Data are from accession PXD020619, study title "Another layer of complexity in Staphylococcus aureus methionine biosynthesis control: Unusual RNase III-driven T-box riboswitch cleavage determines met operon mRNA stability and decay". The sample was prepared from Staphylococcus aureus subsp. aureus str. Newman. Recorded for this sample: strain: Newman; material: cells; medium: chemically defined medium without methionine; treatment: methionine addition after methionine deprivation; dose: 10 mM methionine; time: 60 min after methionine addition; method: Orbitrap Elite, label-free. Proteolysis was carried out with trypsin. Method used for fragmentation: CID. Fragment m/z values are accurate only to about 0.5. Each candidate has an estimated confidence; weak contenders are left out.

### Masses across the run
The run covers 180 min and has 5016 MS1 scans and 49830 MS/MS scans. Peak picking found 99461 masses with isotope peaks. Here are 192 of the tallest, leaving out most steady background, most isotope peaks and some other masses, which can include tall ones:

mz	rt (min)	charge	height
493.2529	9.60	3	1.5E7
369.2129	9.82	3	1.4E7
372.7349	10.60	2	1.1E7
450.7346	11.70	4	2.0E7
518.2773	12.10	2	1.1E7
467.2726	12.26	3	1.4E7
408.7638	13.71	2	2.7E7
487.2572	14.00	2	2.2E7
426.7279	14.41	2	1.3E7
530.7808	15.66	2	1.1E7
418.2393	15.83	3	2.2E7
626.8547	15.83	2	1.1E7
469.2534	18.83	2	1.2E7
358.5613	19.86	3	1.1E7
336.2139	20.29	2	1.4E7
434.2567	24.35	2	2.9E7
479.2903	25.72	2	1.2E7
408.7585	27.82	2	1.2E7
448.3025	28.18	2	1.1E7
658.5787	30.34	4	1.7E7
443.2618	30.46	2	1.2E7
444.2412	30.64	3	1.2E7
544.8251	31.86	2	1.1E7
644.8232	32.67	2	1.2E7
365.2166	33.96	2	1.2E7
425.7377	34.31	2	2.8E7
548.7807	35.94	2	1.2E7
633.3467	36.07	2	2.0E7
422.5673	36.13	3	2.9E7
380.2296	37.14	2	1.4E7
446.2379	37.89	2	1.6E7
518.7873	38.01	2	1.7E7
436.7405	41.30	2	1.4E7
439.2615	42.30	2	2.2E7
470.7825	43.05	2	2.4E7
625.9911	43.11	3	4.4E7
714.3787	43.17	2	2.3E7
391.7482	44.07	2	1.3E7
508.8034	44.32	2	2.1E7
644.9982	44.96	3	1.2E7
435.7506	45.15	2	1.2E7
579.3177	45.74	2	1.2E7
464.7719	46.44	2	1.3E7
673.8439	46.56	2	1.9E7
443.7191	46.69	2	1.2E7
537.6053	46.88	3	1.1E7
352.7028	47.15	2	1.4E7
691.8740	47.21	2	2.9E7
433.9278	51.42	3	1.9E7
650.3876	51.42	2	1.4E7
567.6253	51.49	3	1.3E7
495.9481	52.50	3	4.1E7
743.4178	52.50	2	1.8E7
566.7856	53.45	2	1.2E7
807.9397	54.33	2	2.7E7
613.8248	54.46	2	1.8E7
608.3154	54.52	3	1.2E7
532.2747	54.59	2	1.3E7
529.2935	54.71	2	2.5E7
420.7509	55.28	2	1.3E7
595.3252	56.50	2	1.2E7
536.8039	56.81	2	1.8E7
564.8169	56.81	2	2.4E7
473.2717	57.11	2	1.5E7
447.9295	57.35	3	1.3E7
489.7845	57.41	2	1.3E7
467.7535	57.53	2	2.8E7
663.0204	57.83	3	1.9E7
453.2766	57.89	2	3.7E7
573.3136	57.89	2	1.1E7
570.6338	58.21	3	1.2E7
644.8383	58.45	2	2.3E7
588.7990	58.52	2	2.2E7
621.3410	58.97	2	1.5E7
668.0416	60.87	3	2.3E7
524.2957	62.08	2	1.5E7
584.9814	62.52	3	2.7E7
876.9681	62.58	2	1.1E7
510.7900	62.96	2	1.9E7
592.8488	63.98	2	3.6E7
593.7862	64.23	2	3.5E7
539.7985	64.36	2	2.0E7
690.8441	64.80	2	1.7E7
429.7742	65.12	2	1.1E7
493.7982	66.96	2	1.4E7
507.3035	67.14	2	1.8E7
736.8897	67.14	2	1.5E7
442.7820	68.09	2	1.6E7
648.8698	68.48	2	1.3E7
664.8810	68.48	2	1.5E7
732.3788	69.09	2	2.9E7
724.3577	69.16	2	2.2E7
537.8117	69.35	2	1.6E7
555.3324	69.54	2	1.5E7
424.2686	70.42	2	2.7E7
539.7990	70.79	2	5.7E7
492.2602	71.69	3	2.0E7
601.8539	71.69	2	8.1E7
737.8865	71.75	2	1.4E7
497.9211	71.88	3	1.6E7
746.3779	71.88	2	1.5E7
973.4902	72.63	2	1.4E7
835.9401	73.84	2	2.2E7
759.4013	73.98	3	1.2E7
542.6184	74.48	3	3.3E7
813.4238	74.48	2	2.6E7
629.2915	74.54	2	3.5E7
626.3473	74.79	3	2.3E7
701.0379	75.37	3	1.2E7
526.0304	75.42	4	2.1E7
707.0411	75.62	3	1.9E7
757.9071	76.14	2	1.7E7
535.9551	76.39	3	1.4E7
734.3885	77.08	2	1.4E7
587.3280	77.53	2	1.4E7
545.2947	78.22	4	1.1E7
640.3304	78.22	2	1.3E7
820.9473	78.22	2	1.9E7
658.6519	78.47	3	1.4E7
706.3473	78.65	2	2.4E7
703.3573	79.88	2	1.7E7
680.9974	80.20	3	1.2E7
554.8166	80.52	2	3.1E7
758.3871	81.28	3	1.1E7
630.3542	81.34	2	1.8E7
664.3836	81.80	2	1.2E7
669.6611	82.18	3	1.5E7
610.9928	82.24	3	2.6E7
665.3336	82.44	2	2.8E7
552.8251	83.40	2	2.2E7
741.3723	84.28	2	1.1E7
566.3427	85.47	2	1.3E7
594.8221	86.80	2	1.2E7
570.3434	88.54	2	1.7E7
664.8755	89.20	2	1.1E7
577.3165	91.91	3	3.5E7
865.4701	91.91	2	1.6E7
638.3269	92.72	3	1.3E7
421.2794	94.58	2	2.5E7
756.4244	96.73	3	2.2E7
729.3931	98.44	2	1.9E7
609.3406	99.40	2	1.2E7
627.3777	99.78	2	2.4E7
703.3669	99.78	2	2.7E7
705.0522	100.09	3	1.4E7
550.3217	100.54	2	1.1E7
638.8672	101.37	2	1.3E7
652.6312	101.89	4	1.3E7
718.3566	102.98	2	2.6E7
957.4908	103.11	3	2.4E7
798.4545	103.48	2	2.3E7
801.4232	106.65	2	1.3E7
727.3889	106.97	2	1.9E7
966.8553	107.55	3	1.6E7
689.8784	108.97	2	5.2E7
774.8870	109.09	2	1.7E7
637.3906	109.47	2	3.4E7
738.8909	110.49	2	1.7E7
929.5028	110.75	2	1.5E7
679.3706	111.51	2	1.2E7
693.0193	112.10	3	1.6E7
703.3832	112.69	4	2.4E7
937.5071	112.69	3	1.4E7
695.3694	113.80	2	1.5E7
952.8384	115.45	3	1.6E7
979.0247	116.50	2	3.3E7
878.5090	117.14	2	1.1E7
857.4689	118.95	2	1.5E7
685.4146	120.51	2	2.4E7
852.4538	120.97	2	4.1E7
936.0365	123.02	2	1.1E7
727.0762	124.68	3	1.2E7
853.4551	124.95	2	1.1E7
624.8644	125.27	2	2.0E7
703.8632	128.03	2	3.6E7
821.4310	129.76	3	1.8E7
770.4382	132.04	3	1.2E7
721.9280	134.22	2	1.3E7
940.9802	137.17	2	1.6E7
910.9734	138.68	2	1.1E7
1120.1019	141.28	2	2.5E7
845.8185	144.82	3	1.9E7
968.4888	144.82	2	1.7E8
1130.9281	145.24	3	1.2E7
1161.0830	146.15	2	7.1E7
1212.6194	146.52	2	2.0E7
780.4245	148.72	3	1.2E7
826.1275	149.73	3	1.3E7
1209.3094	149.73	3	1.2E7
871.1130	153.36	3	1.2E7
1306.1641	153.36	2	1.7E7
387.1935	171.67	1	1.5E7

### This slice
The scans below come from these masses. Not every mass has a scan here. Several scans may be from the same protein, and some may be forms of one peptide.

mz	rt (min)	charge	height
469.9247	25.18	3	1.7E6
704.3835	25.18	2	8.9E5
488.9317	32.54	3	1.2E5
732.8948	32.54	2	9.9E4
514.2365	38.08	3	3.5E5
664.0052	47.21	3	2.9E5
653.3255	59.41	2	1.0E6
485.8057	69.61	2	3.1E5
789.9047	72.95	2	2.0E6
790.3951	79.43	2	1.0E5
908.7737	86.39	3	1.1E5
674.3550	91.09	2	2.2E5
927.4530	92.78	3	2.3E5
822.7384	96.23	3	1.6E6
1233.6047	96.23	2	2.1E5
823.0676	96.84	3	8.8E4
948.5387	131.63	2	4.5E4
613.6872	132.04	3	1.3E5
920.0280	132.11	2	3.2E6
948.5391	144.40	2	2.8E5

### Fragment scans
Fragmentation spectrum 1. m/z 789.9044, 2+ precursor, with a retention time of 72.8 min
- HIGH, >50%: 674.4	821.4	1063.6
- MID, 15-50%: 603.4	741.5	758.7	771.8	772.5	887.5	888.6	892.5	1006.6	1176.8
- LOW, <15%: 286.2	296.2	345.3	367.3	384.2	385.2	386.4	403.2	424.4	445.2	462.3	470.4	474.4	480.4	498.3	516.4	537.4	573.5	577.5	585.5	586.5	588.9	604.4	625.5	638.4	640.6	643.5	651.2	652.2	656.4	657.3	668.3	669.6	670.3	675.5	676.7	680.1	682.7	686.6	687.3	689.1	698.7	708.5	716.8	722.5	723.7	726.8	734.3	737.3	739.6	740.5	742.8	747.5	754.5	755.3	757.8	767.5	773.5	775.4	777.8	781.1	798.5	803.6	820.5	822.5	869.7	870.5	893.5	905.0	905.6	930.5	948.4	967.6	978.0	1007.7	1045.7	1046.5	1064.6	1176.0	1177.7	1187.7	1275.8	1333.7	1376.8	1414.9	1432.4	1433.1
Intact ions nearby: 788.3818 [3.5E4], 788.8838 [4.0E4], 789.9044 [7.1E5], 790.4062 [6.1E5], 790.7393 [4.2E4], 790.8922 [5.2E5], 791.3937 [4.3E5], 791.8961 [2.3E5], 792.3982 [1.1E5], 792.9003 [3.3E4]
Peak identities: {"462.3": "y4", "577.5": "y5 +D", "674.4": "y6 +P", "821.4": "y7 +F", "892.5": "y8 +A", "1006.6": "y9 +N", "1063.6": "y10 +G", "1176.8": "y11 +I", "1275.8": "y12 +V", "638.4": "y12++", "1376.8": "y13 +T", "689.1": "y13++", "403.2": "b4", "516.4": "b5 +I", "573.5": "b6 +G", "687.3": "b7 +N", "758.7": "b8 +A", "905.6": "b9 +F", "1333.7": "b13", "656.4": "y6-H2O", "1045.7": "y10-H2O", "1046.5": "y10-NH3", "286.2": "b3-H2O", "385.2": "b4-H2O", "498.3": "b5-H2O", "670.3": "b7-NH3", "740.5": "b8-H2O", "741.5": "b8-NH3", "887.5": "b9-H2O", "1187.7": "b12-NH3", "386.4": "b4-H2O M+1", "675.5": "y6 M+1", "822.5": "y7 M+1", "893.5": "y8 M+1", "1007.7": "y9 M+1", "1064.6": "y10 M+1", "1177.7": "y11 M+1"}
Suggested sequence: TTTVIGNAFPDSEVK (confidence 99%)

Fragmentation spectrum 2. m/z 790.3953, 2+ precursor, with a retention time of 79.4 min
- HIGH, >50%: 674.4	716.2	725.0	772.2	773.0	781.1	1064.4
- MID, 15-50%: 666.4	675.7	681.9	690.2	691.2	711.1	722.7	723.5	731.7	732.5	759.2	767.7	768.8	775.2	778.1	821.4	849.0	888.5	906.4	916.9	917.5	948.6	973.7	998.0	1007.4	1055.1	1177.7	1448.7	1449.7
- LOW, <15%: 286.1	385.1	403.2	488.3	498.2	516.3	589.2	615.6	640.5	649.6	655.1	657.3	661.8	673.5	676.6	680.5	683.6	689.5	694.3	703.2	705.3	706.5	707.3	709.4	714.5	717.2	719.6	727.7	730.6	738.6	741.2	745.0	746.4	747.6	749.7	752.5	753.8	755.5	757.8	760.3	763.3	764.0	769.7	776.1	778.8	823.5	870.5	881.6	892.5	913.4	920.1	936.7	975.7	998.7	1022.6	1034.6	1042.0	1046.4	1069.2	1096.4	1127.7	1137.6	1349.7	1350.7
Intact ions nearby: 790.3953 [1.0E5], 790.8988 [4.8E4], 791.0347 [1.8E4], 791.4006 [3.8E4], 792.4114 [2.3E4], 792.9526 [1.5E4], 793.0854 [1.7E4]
Against scan 1, this peptide measures about 0.98 Da heavier. Shared peaks include that scan's b4, b5, y6, y7, y8 and y13++.
Peak identities: {"674.4": "y6", "821.4": "y7 +F", "892.5": "y8 +A", "1007.4": "y9 +N[+0.9840]", "1064.4": "y10 +G", "1177.7": "y11 +I", "589.2": "y11++", "689.5": "y13++ +TV", "403.2": "b4", "516.3": "b5 +I", "759.2": "b8 +GN[+0.9840]A", "906.4": "b9 +F", "657.3": "y6-NH3", "680.5": "y13-H2O++", "286.1": "b3-H2O", "385.1": "b4-H2O", "498.2": "b5-H2O", "741.2": "b8-H2O", "888.5": "b9-H2O", "488.3": "a5", "781.1": "precursor-H2O++", "760.3": "b8 M+1"}
Suggested sequence: TTTVIGN[+0.9840]AFPDSEVK (confidence 98%)

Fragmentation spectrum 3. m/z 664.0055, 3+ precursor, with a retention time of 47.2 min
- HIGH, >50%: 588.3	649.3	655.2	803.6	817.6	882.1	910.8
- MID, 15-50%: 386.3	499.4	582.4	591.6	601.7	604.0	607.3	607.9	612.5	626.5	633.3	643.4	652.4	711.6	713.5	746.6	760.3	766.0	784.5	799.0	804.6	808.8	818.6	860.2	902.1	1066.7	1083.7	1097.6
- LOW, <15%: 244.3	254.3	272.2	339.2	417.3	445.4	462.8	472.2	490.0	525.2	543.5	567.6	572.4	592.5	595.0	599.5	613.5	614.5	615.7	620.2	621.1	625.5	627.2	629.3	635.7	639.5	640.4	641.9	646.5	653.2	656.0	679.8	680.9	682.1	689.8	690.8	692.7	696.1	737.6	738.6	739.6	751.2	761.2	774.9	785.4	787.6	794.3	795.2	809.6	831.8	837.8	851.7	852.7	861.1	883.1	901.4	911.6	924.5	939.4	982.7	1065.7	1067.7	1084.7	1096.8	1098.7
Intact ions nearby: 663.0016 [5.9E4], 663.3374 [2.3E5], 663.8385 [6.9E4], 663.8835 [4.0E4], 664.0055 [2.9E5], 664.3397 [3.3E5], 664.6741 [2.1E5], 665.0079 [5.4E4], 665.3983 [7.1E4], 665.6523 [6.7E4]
Peak identities: {"386.3": "y3 +PNR", "499.4": "y4 +I", "612.5": "y5 +I", "713.5": "y6 +T", "784.5": "y7 +A", "760.3": "y13++", "817.6": "y14++ +N[+0.9840]", "588.3": "y15+++ +K", "939.4": "y16++ +D", "472.2": "b4", "604.0": "b10++", "639.5": "b11++ +A", "689.8": "b12++ +T", "746.6": "b13++ +I", "851.7": "b15++ +IP", "272.2": "y2-NH3", "339.2": "b3-H2O", "595.0": "b10-H2O++", "613.5": "y5 M+1", "785.4": "y7 M+1"}
Suggested sequence: IDKN[+0.9840]GRENYDATIIPNR (confidence 80%); alternatively IDKNGREN[+0.9840]YDATIIPNR (confidence 15%)

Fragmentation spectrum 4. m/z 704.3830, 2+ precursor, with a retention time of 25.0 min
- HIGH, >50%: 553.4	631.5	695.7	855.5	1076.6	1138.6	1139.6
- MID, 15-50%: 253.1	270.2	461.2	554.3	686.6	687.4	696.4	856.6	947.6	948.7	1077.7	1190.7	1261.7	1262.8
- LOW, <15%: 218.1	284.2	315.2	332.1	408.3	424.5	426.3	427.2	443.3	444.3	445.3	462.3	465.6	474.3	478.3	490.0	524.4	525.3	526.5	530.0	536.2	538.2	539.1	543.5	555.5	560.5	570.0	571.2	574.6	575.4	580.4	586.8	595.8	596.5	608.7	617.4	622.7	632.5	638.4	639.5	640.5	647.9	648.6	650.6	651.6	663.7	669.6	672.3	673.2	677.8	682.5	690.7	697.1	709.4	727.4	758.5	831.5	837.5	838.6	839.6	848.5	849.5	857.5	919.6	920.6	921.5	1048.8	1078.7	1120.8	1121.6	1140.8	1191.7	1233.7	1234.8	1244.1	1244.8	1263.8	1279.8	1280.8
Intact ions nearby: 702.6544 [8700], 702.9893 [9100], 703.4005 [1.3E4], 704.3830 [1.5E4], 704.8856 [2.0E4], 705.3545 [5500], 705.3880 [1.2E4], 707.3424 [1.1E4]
Peak identities: {"218.1": "y2 +AK", "332.1": "y3 +N", "461.2": "y4 +E", "758.5": "y7 +PTV", "855.5": "y8 +P", "1138.6": "y11 +PGE", "570.0": "y11++", "647.9": "y12++ +R", "270.2": "b2 +LR", "553.4": "b5 +PGE", "848.5": "b8 +PPT", "947.6": "b9 +V", "1076.6": "b10 +E", "539.1": "b10++", "1190.7": "b11 +N", "595.8": "b11++", "1261.7": "b12 +A", "631.5": "b12++", "315.2": "y3-NH3", "443.3": "y4-H2O", "837.5": "y8-H2O", "1121.6": "y11-NH3", "253.1": "b2-NH3", "831.5": "b8-NH3", "525.3": "a5", "1233.7": "a12", "695.7": "precursor-H2O++", "462.3": "y4 M+1", "554.3": "b5 M+1", "849.5": "b8 M+1", "856.6": "y8 M+1", "948.7": "b9 M+1", "1077.7": "b10 M+1", "1139.6": "y11 M+1", "1191.7": "b11 M+1", "1262.8": "b12 M+1"}
Suggested sequence: LRPGEPPTVENAK (confidence 99%)

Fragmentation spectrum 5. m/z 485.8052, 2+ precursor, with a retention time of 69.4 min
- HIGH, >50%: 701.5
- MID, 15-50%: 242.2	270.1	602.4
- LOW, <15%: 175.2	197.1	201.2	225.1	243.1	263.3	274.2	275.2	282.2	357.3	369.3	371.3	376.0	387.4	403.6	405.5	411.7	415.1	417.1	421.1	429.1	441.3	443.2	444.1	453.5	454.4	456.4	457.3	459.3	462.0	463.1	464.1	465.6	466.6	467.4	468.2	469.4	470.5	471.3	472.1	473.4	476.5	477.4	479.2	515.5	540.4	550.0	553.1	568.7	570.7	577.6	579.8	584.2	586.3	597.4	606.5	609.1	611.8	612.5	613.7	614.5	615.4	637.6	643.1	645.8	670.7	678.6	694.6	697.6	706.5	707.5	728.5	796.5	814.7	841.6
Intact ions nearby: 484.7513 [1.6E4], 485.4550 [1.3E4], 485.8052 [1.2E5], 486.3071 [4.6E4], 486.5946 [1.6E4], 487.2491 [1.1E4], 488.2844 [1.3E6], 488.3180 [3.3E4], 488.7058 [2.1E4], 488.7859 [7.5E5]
Peak identities: {"175.2": "y1 +R", "274.2": "y2 +V", "387.4": "y3 +L", "515.5": "y4 +Q", "602.4": "y5 +S", "701.5": "y6 +V", "814.7": "y7 +I", "270.1": "b2 +[+57.0215]-VI", "369.3": "b3 +V", "697.6": "b6 +SQL", "242.2": "a2", "476.5": "precursor-H2O++"}
Suggested sequence: [+57.0215]-VIVSQLVR (confidence 85%)

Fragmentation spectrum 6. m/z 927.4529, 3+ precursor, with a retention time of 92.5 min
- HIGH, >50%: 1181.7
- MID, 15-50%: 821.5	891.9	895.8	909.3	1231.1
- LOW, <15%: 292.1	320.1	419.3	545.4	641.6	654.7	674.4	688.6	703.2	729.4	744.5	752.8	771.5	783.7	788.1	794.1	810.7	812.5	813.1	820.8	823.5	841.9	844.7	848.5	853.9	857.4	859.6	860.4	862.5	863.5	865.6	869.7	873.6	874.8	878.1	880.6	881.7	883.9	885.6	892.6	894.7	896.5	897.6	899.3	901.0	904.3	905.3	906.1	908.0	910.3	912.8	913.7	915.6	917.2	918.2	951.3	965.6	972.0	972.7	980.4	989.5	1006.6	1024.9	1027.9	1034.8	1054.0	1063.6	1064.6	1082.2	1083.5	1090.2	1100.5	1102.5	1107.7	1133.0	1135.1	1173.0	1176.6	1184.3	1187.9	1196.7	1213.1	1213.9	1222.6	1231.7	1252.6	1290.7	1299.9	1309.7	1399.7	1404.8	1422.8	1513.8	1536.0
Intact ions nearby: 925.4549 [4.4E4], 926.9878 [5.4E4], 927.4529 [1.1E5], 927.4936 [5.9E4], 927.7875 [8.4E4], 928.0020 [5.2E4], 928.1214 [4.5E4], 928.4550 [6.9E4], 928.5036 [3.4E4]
Relative to scan 1, this peptide measures about 1201.54 Da heavier. Recurring here: scan 1's y6, y7, y8, y9, y10 and y11.
Peak identities: {"674.4": "y6", "821.5": "y7 +F", "892.6": "y8 +A", "1006.6": "y9 +N", "1063.6": "y10 +G", "1176.6": "y11 +I", "896.5": "y17++", "1181.7": "y22++", "1231.1": "y23++ +V", "320.1": "b2 +[+57.0215]-VY", "419.3": "b3 +V", "1404.8": "b12", "980.4": "b18++", "794.1": "b14-H2O++", "1064.6": "y10 M+1"}
Suggested sequence: [+57.0215]-VYVPNDDEGRTTTVIGNAFPDSEVK (confidence 70%)

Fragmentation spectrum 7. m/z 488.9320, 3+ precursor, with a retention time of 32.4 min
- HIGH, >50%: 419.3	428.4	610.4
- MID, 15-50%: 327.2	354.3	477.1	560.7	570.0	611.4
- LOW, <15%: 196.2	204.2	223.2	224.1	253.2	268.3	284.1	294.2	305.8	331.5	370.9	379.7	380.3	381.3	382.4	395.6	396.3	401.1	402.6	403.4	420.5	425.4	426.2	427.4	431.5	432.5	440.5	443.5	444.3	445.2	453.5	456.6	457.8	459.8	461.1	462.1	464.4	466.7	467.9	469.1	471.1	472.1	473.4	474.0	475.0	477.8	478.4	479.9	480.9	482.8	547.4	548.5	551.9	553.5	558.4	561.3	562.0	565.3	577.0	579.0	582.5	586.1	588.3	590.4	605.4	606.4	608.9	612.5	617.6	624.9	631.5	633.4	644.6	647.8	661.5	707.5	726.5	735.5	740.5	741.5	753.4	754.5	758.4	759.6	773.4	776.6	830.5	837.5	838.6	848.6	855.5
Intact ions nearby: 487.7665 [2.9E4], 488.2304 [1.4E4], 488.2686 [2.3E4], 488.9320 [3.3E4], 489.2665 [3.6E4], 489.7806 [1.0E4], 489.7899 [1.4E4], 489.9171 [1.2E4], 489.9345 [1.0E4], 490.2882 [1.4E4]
Against scan 4, the neutral mass is about 57.02 Da heavier. Recurring here: scan 4's y7, y8 and y11++. Moved by the same mass: that scan's b2 to 327.2, b5 to 610.4.
Peak identities: {"661.5": "y6", "758.4": "y7 +P", "379.7": "y7++", "855.5": "y8 +P", "428.4": "y8++", "570.0": "y11++ +PGE", "327.2": "b2 +[+57.0215]-LR", "610.4": "b5 +PGE", "707.5": "b6 +P", "354.3": "b6++", "419.3": "y8-H2O++", "611.4": "b5 M+1", "759.6": "y7 M+1"}
Suggested sequence: [+57.0215]-LRPGEPPTVENAK (confidence 85%)

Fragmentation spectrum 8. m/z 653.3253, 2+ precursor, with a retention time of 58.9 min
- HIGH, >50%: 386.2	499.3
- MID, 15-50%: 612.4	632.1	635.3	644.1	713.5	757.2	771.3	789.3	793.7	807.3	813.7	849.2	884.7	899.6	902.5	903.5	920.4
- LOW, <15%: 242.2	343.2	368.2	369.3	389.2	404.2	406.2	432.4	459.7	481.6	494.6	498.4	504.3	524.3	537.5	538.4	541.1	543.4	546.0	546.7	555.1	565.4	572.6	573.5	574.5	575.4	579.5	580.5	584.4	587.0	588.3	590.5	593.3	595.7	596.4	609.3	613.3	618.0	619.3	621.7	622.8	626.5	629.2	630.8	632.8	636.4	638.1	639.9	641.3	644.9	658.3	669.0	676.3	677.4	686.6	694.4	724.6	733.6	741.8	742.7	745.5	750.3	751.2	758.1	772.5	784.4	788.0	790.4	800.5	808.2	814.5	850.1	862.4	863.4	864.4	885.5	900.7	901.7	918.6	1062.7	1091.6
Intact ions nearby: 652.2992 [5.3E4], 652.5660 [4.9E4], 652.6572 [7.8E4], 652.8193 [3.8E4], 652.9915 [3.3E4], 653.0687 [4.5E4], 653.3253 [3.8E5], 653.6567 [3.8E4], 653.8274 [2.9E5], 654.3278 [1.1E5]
Peak identities: {"386.2": "y3 +PNR", "499.3": "y4 +I", "612.4": "y5 +I", "713.5": "y6 +T", "784.4": "y7 +A", "899.6": "y8 +D", "593.3": "b5", "694.4": "b6 +T", "807.3": "b7 +I", "920.4": "b8 +I", "389.2": "b3-H2O", "504.3": "b4-H2O", "676.3": "b6-H2O", "789.3": "b7-H2O", "902.5": "b8-H2O", "613.3": "y5 M+1", "677.4": "b6-H2O M+1", "790.4": "b7-H2O M+1", "808.2": "b7 M+1", "900.7": "y8 M+1", "903.5": "b8-H2O M+1"}
Suggested sequence: ENYDATIIPNR (confidence 99%)

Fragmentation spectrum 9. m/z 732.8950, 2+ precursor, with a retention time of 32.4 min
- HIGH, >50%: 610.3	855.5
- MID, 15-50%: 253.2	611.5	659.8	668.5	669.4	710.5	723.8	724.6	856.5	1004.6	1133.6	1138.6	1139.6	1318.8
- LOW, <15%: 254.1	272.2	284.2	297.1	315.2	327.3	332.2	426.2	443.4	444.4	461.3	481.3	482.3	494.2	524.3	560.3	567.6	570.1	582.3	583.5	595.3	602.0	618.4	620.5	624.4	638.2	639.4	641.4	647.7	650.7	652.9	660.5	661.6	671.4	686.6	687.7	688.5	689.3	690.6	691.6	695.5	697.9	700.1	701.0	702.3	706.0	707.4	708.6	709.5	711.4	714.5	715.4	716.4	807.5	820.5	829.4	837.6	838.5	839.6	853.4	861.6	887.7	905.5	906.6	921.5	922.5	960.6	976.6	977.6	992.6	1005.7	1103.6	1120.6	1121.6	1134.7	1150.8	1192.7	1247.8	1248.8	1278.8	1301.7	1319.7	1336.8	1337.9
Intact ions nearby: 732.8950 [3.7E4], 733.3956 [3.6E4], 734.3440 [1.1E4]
The same neutral mass as scan 7, in a different charge state and at about the same time. The peaks in common include that scan's b2, b5, b6 and y8.
Peak identities: {"332.2": "y3 +NAK", "461.3": "y4 +E", "560.3": "y5 +V", "855.5": "y8 +PPT", "1138.6": "y11 +PGE", "327.3": "b2 +[+57.0215]-LR", "481.3": "b4 +PG", "610.3": "b5 +E", "707.4": "b6 +P", "905.5": "b8 +PT", "1004.6": "b9 +V", "1133.6": "b10 +E", "1247.8": "b11 +N", "1318.8": "b12 +A", "315.2": "y3-NH3", "443.4": "y4-H2O", "838.5": "y8-NH3", "1120.6": "y11-H2O", "1121.6": "y11-NH3", "689.3": "b6-H2O", "1301.7": "b12-NH3", "582.3": "a5", "723.8": "precursor-H2O++", "611.5": "b5 M+1", "839.6": "y8-NH3 M+1", "856.5": "y8 M+1", "906.6": "b8 M+1", "1005.7": "b9 M+1", "1134.7": "b10 M+1", "1139.6": "y11 M+1", "1248.8": "b11 M+1", "1319.7": "b12 M+1"}
Suggested sequence: [+57.0215]-LRPGEPPTVENAK (confidence 85%)

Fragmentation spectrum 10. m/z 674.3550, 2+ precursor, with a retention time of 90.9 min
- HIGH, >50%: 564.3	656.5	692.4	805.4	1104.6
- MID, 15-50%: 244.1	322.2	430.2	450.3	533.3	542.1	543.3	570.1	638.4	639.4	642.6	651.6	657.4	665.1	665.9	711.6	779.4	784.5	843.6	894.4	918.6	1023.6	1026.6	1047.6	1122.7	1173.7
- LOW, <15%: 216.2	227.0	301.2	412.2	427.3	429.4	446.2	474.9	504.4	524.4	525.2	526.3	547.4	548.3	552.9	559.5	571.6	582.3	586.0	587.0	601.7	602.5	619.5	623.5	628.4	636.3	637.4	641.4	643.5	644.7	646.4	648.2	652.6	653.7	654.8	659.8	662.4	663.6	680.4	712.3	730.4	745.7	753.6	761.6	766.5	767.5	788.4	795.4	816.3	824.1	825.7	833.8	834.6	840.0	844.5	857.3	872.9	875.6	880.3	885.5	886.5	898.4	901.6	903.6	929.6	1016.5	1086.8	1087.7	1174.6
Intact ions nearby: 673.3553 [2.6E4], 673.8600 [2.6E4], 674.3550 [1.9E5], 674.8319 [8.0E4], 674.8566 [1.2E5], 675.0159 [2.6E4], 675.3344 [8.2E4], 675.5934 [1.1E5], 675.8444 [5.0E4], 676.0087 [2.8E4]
Peak identities: {"322.2": "y2 +FR", "450.3": "y3 +Q", "564.3": "y4 +N", "692.4": "y5 +Q", "805.4": "y6 +L", "918.6": "y7 +L", "1047.6": "y8 +E", "524.4": "y8++", "1104.6": "y9 +G", "552.9": "y9++", "602.5": "y10++ +V", "244.1": "b2 +[+57.0215]-SV", "301.2": "b3 +G", "430.2": "b4 +E", "543.3": "b5 +L", "656.5": "b6 +L", "784.5": "b7 +Q", "898.4": "b8 +N", "1026.6": "b9 +Q", "1173.7": "b10 +F", "547.4": "y4-NH3", "901.6": "y7-NH3", "412.2": "b4-H2O", "525.2": "b5-H2O", "638.4": "b6-H2O", "766.5": "b7-H2O", "216.2": "a2", "628.4": "a6", "665.1": "precursor-H2O++", "657.4": "b6 M+1", "1174.6": "b10 M+1"}
Suggested sequence: [+57.0215]-SVGELLQNQFR (confidence 70%)

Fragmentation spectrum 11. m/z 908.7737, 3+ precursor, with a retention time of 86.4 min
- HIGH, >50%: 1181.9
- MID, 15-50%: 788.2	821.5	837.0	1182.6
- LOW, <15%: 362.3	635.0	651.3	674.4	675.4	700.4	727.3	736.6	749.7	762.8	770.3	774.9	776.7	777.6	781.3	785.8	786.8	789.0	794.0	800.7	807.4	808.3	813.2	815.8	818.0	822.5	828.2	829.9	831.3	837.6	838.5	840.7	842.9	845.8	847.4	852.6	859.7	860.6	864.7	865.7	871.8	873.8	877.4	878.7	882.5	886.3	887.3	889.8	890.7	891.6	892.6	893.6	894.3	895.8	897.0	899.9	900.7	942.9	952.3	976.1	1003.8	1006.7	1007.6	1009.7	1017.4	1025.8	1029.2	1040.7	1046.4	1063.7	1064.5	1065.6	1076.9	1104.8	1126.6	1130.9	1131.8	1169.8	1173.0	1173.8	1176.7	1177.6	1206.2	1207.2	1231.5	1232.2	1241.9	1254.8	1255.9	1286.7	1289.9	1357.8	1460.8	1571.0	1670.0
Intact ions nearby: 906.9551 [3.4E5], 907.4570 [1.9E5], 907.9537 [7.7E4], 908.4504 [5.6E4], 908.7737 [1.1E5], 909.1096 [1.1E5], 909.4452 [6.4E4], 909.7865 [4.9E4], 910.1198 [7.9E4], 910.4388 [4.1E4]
Compared with scan 1, this peptide measures about 1145.51 Da heavier. Shared peaks include that scan's y6, y7, y9, y10 and y11.
Peak identities: {"674.4": "y6", "821.5": "y7 +F", "1006.7": "y9 +NA", "1063.7": "y10 +G", "1176.7": "y11 +I", "1181.9": "y22++", "362.3": "b3 +VYV", "774.9": "b14++", "952.3": "y18-H2O++ or b18++", "1231.5": "b23-H2O++ or y23++", "675.4": "y6 M+1", "822.5": "y7 M+1", "1007.6": "y9 M+1", "1064.5": "y10 M+1", "1177.6": "y11 M+1"}
Suggested sequence: VYVPN[+0.9840]DDEGRTTTVIGNAFPDSEVK (confidence 55%); alternatively VYVPNDDEGRTTTVIGN[+0.9840]AFPDSEVK (confidence 15%)

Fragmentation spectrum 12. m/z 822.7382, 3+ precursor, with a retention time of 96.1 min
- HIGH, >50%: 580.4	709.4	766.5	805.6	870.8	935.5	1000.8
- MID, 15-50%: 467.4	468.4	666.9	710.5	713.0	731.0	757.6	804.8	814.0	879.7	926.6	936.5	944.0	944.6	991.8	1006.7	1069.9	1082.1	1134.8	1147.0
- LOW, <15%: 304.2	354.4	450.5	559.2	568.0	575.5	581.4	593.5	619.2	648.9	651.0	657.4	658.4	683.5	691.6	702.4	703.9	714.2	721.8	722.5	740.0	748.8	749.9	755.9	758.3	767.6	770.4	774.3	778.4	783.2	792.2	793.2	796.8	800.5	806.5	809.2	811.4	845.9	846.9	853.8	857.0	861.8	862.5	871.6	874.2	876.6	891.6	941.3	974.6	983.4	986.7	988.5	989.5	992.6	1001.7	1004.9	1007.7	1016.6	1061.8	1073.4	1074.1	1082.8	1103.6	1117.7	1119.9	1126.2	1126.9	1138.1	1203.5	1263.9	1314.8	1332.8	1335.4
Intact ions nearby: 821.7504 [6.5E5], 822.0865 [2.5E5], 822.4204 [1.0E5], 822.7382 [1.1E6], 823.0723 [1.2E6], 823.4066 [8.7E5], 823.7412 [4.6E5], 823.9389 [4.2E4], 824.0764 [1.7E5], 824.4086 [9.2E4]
Peak identities: {"304.2": "y2 +ER", "467.4": "y3 +Y", "580.4": "y4 +I", "709.4": "y5 +E", "935.5": "y7 +LL", "1006.7": "y8 +A", "1134.8": "y9 +Q", "568.0": "y9++", "1263.9": "y10 +E", "740.0": "y12++ +NT", "804.8": "y13++ +E", "1069.9": "y18++", "1126.2": "y19++ +L", "988.5": "b9", "1332.8": "b12 +NTE", "666.9": "b12++", "731.0": "b13++ +Q", "766.5": "b14++ +A", "879.7": "b16++ +LL", "944.0": "b17++ +E", "1000.8": "b18++ +I", "1082.1": "b19++ +Y", "1147.0": "b20++ +E", "757.6": "b14-H2O++", "814.0": "b15-H2O++", "991.8": "b18-H2O++", "468.4": "y3 M+1", "581.4": "y4 M+1", "710.5": "y5 M+1", "936.5": "y7 M+1", "989.5": "b9 M+1", "1007.7": "y8 M+1"}
Suggested sequence: NTLEKDGTENTEQALLEIYER (confidence 99%)

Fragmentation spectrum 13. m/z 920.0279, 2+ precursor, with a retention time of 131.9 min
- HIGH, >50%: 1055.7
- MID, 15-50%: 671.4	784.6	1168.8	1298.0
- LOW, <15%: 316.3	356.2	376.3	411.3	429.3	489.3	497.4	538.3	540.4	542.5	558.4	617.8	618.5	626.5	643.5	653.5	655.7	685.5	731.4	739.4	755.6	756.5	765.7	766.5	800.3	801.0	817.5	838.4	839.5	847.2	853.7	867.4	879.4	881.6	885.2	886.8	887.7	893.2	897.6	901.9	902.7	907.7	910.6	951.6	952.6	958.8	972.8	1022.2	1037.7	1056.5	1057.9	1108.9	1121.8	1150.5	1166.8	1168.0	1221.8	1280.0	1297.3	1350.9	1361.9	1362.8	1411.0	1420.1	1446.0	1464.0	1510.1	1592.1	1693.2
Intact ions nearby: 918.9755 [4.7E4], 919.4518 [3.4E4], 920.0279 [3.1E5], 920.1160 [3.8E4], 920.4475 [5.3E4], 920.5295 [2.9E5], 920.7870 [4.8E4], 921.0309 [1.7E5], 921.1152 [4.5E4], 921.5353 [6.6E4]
Peak identities: {"489.3": "y4", "618.5": "y5 +E", "731.4": "y6 +I", "1055.7": "y9 +PNL", "1168.8": "y10 +L", "1298.0": "y11 +E", "1411.0": "y12 +L", "429.3": "b4", "542.5": "b5 +L", "671.4": "b6 +E", "784.6": "b7 +L", "1108.9": "b10 +PNL", "1221.8": "b11 +I", "1350.9": "b12 +E", "1464.0": "b13 +I", "1280.0": "y11-H2O", "653.5": "b6-H2O", "766.5": "b7-H2O", "756.5": "a7", "1056.5": "y9 M+1"}
Suggested sequence: ISEVLELPNLIEIQTK (confidence 99%)

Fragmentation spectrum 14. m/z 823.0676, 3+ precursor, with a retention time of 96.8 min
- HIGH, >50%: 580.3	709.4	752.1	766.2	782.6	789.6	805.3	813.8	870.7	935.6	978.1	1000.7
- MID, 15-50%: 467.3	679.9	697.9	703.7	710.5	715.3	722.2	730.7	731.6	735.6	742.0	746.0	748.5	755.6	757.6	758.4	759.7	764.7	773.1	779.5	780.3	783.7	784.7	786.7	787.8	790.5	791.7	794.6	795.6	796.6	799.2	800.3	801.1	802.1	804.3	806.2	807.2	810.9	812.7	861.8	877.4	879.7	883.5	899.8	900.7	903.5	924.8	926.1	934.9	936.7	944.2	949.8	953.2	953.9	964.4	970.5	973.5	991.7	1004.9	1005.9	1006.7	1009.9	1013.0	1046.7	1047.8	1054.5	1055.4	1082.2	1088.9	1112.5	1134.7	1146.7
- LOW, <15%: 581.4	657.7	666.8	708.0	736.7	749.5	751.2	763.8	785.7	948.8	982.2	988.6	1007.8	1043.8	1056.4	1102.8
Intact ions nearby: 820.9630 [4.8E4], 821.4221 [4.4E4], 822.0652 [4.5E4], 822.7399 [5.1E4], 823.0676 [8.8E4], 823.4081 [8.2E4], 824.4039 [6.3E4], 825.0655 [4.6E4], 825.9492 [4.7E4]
Peak identities: {"467.3": "y3 +YER", "580.3": "y4 +I", "709.4": "y5 +E", "935.6": "y7 +LL", "1134.7": "y9 +QA", "883.5": "y15++", "766.2": "b14++", "879.7": "b16++ +LL", "944.2": "b17++ +E", "1000.7": "b18++ +I", "1082.2": "b19++ +Y", "1146.7": "b20++ +E", "988.6": "b9 or y8-H2O", "581.4": "y4 M+1", "710.5": "y5 M+1", "936.7": "y7 M+1"}
Suggested sequence: NTLEKDGTENTEQALLEIYER via the M+1 peak (confidence 85%)

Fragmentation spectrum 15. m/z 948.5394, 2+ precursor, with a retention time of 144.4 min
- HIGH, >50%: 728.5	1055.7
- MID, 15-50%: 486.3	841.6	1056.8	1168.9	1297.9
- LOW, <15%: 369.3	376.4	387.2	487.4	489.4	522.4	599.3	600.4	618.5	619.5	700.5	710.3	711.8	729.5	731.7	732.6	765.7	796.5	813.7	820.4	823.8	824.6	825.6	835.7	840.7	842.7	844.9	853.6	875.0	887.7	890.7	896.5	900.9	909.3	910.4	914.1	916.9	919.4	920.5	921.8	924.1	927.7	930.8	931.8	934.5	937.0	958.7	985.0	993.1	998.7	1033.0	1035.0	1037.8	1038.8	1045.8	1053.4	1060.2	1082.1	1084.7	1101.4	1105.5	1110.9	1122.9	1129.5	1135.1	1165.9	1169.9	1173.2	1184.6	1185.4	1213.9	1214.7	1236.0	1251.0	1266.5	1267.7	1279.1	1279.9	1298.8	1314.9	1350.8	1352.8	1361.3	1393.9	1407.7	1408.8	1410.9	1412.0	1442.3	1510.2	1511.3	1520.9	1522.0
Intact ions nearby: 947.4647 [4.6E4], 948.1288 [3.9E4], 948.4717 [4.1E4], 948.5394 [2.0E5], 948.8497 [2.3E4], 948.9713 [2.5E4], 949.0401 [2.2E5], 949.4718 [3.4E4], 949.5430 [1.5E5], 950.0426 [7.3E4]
Relative to scan 13, this peptide measures about 57.02 Da heavier. The peaks in common include scan 13's y4, y5, y6, y9, y10, y11 and y12. Moved by the same mass: scan 13's b4 to 486.3, b5 to 599.3, b6 to 728.5, b7 to 841.6, b10 to 1165.9.
Peak identities: {"489.4": "y4", "618.5": "y5 +E", "731.7": "y6 +I", "1055.7": "y9 +PNL", "1168.9": "y10 +L", "1297.9": "y11 +E", "1410.9": "y12 +L", "387.2": "b3 +[+57.0215]-ISE", "486.3": "b4 +V", "599.3": "b5 +L", "728.5": "b6 +E", "841.6": "b7 +L", "1165.9": "b10 +PNL", "1407.7": "b12 +IE", "1520.9": "b13 +I", "1037.8": "y9-H2O", "1279.9": "y11-H2O", "1393.9": "y12-NH3", "369.3": "b3-H2O", "710.3": "b6-H2O", "700.5": "a6", "487.4": "b4 M+1", "619.5": "y5 M+1", "729.5": "b6 M+1", "842.7": "b7 M+1", "1038.8": "y9-H2O M+1", "1056.8": "y9 M+1", "1169.9": "y10 M+1", "1298.8": "y11 M+1", "1408.8": "b12 M+1", "1412.0": "y12 M+1", "1522.0": "b13 M+1"}
Suggested sequence: [+57.0215]-ISEVLELPNLIEIQTK (confidence 75%)

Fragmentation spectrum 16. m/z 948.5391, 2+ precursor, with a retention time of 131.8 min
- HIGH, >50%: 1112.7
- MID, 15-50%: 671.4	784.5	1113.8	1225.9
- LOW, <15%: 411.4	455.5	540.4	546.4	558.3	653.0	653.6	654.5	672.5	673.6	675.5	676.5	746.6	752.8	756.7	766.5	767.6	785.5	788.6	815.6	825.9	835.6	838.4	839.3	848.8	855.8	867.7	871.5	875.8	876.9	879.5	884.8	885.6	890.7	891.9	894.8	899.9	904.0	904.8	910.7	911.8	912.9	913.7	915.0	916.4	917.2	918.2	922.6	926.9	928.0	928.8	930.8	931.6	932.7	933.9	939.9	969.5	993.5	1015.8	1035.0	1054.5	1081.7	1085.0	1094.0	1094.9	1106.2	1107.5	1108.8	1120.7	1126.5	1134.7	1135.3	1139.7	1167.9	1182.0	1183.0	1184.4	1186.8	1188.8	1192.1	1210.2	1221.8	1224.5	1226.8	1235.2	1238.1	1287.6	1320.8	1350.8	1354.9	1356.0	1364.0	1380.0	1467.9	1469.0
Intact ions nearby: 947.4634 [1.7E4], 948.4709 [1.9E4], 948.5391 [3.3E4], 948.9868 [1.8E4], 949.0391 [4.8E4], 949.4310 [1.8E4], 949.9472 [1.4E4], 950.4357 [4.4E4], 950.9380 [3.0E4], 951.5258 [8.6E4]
Peak identities: nothing assigned
Suggested sequence: no confident match

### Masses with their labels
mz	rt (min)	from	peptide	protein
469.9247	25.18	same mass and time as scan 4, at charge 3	LRPGEPPTVENAK	rpoB
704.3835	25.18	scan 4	LRPGEPPTVENAK	rpoB
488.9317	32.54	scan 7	[+57.0215]-LRPGEPPTVENAK	rpoB
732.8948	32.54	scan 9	[+57.0215]-LRPGEPPTVENAK	rpoB
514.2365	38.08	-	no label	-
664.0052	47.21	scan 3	IDKN[+0.9840]GRENYDATIIPNR (site uncertain)	rpoB
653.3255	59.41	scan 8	ENYDATIIPNR	rpoB
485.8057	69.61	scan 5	[+57.0215]-VIVSQLVR	rpoB
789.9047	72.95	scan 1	TTTVIGNAFPDSEVK	rpoB
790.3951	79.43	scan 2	TTTVIGN[+0.9840]AFPDSEVK	rpoB
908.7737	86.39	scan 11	VYVPN[+0.9840]DDEGRTTTVIGNAFPDSEVK (uncertain)	rpoB, if the peptide is right
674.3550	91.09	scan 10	[+57.0215]-SVGELLQNQFR (uncertain)	rpoB, if the peptide is right
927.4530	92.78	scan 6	[+57.0215]-VYVPNDDEGRTTTVIGNAFPDSEVK (uncertain)	rpoB, if the peptide is right
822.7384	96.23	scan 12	NTLEKDGTENTEQALLEIYER	rpoB
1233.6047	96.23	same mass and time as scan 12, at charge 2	NTLEKDGTENTEQALLEIYER	rpoB
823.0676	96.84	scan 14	NTLEKDGTENTEQALLEIYER via the M+1 peak	rpoB
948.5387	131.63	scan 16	no label	-
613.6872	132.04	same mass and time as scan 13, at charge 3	ISEVLELPNLIEIQTK	rpoB
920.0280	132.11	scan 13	ISEVLELPNLIEIQTK	rpoB
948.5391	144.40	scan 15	[+57.0215]-ISEVLELPNLIEIQTK (uncertain)	rpoB, if the peptide is right

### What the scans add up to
- Scans 1, 2, 3, 4, 5, 7, 8, 9, 12, 13 and 14: 7 peptides of DNA-directed RNA polymerase subunit beta (rpoB, A6QEJ4). These scans cover residues 20-35, 133-140, 150-166, 219-252 and 359-373 of its 1183 residues. Scans 6, 10, 11 and 15 may belong here too.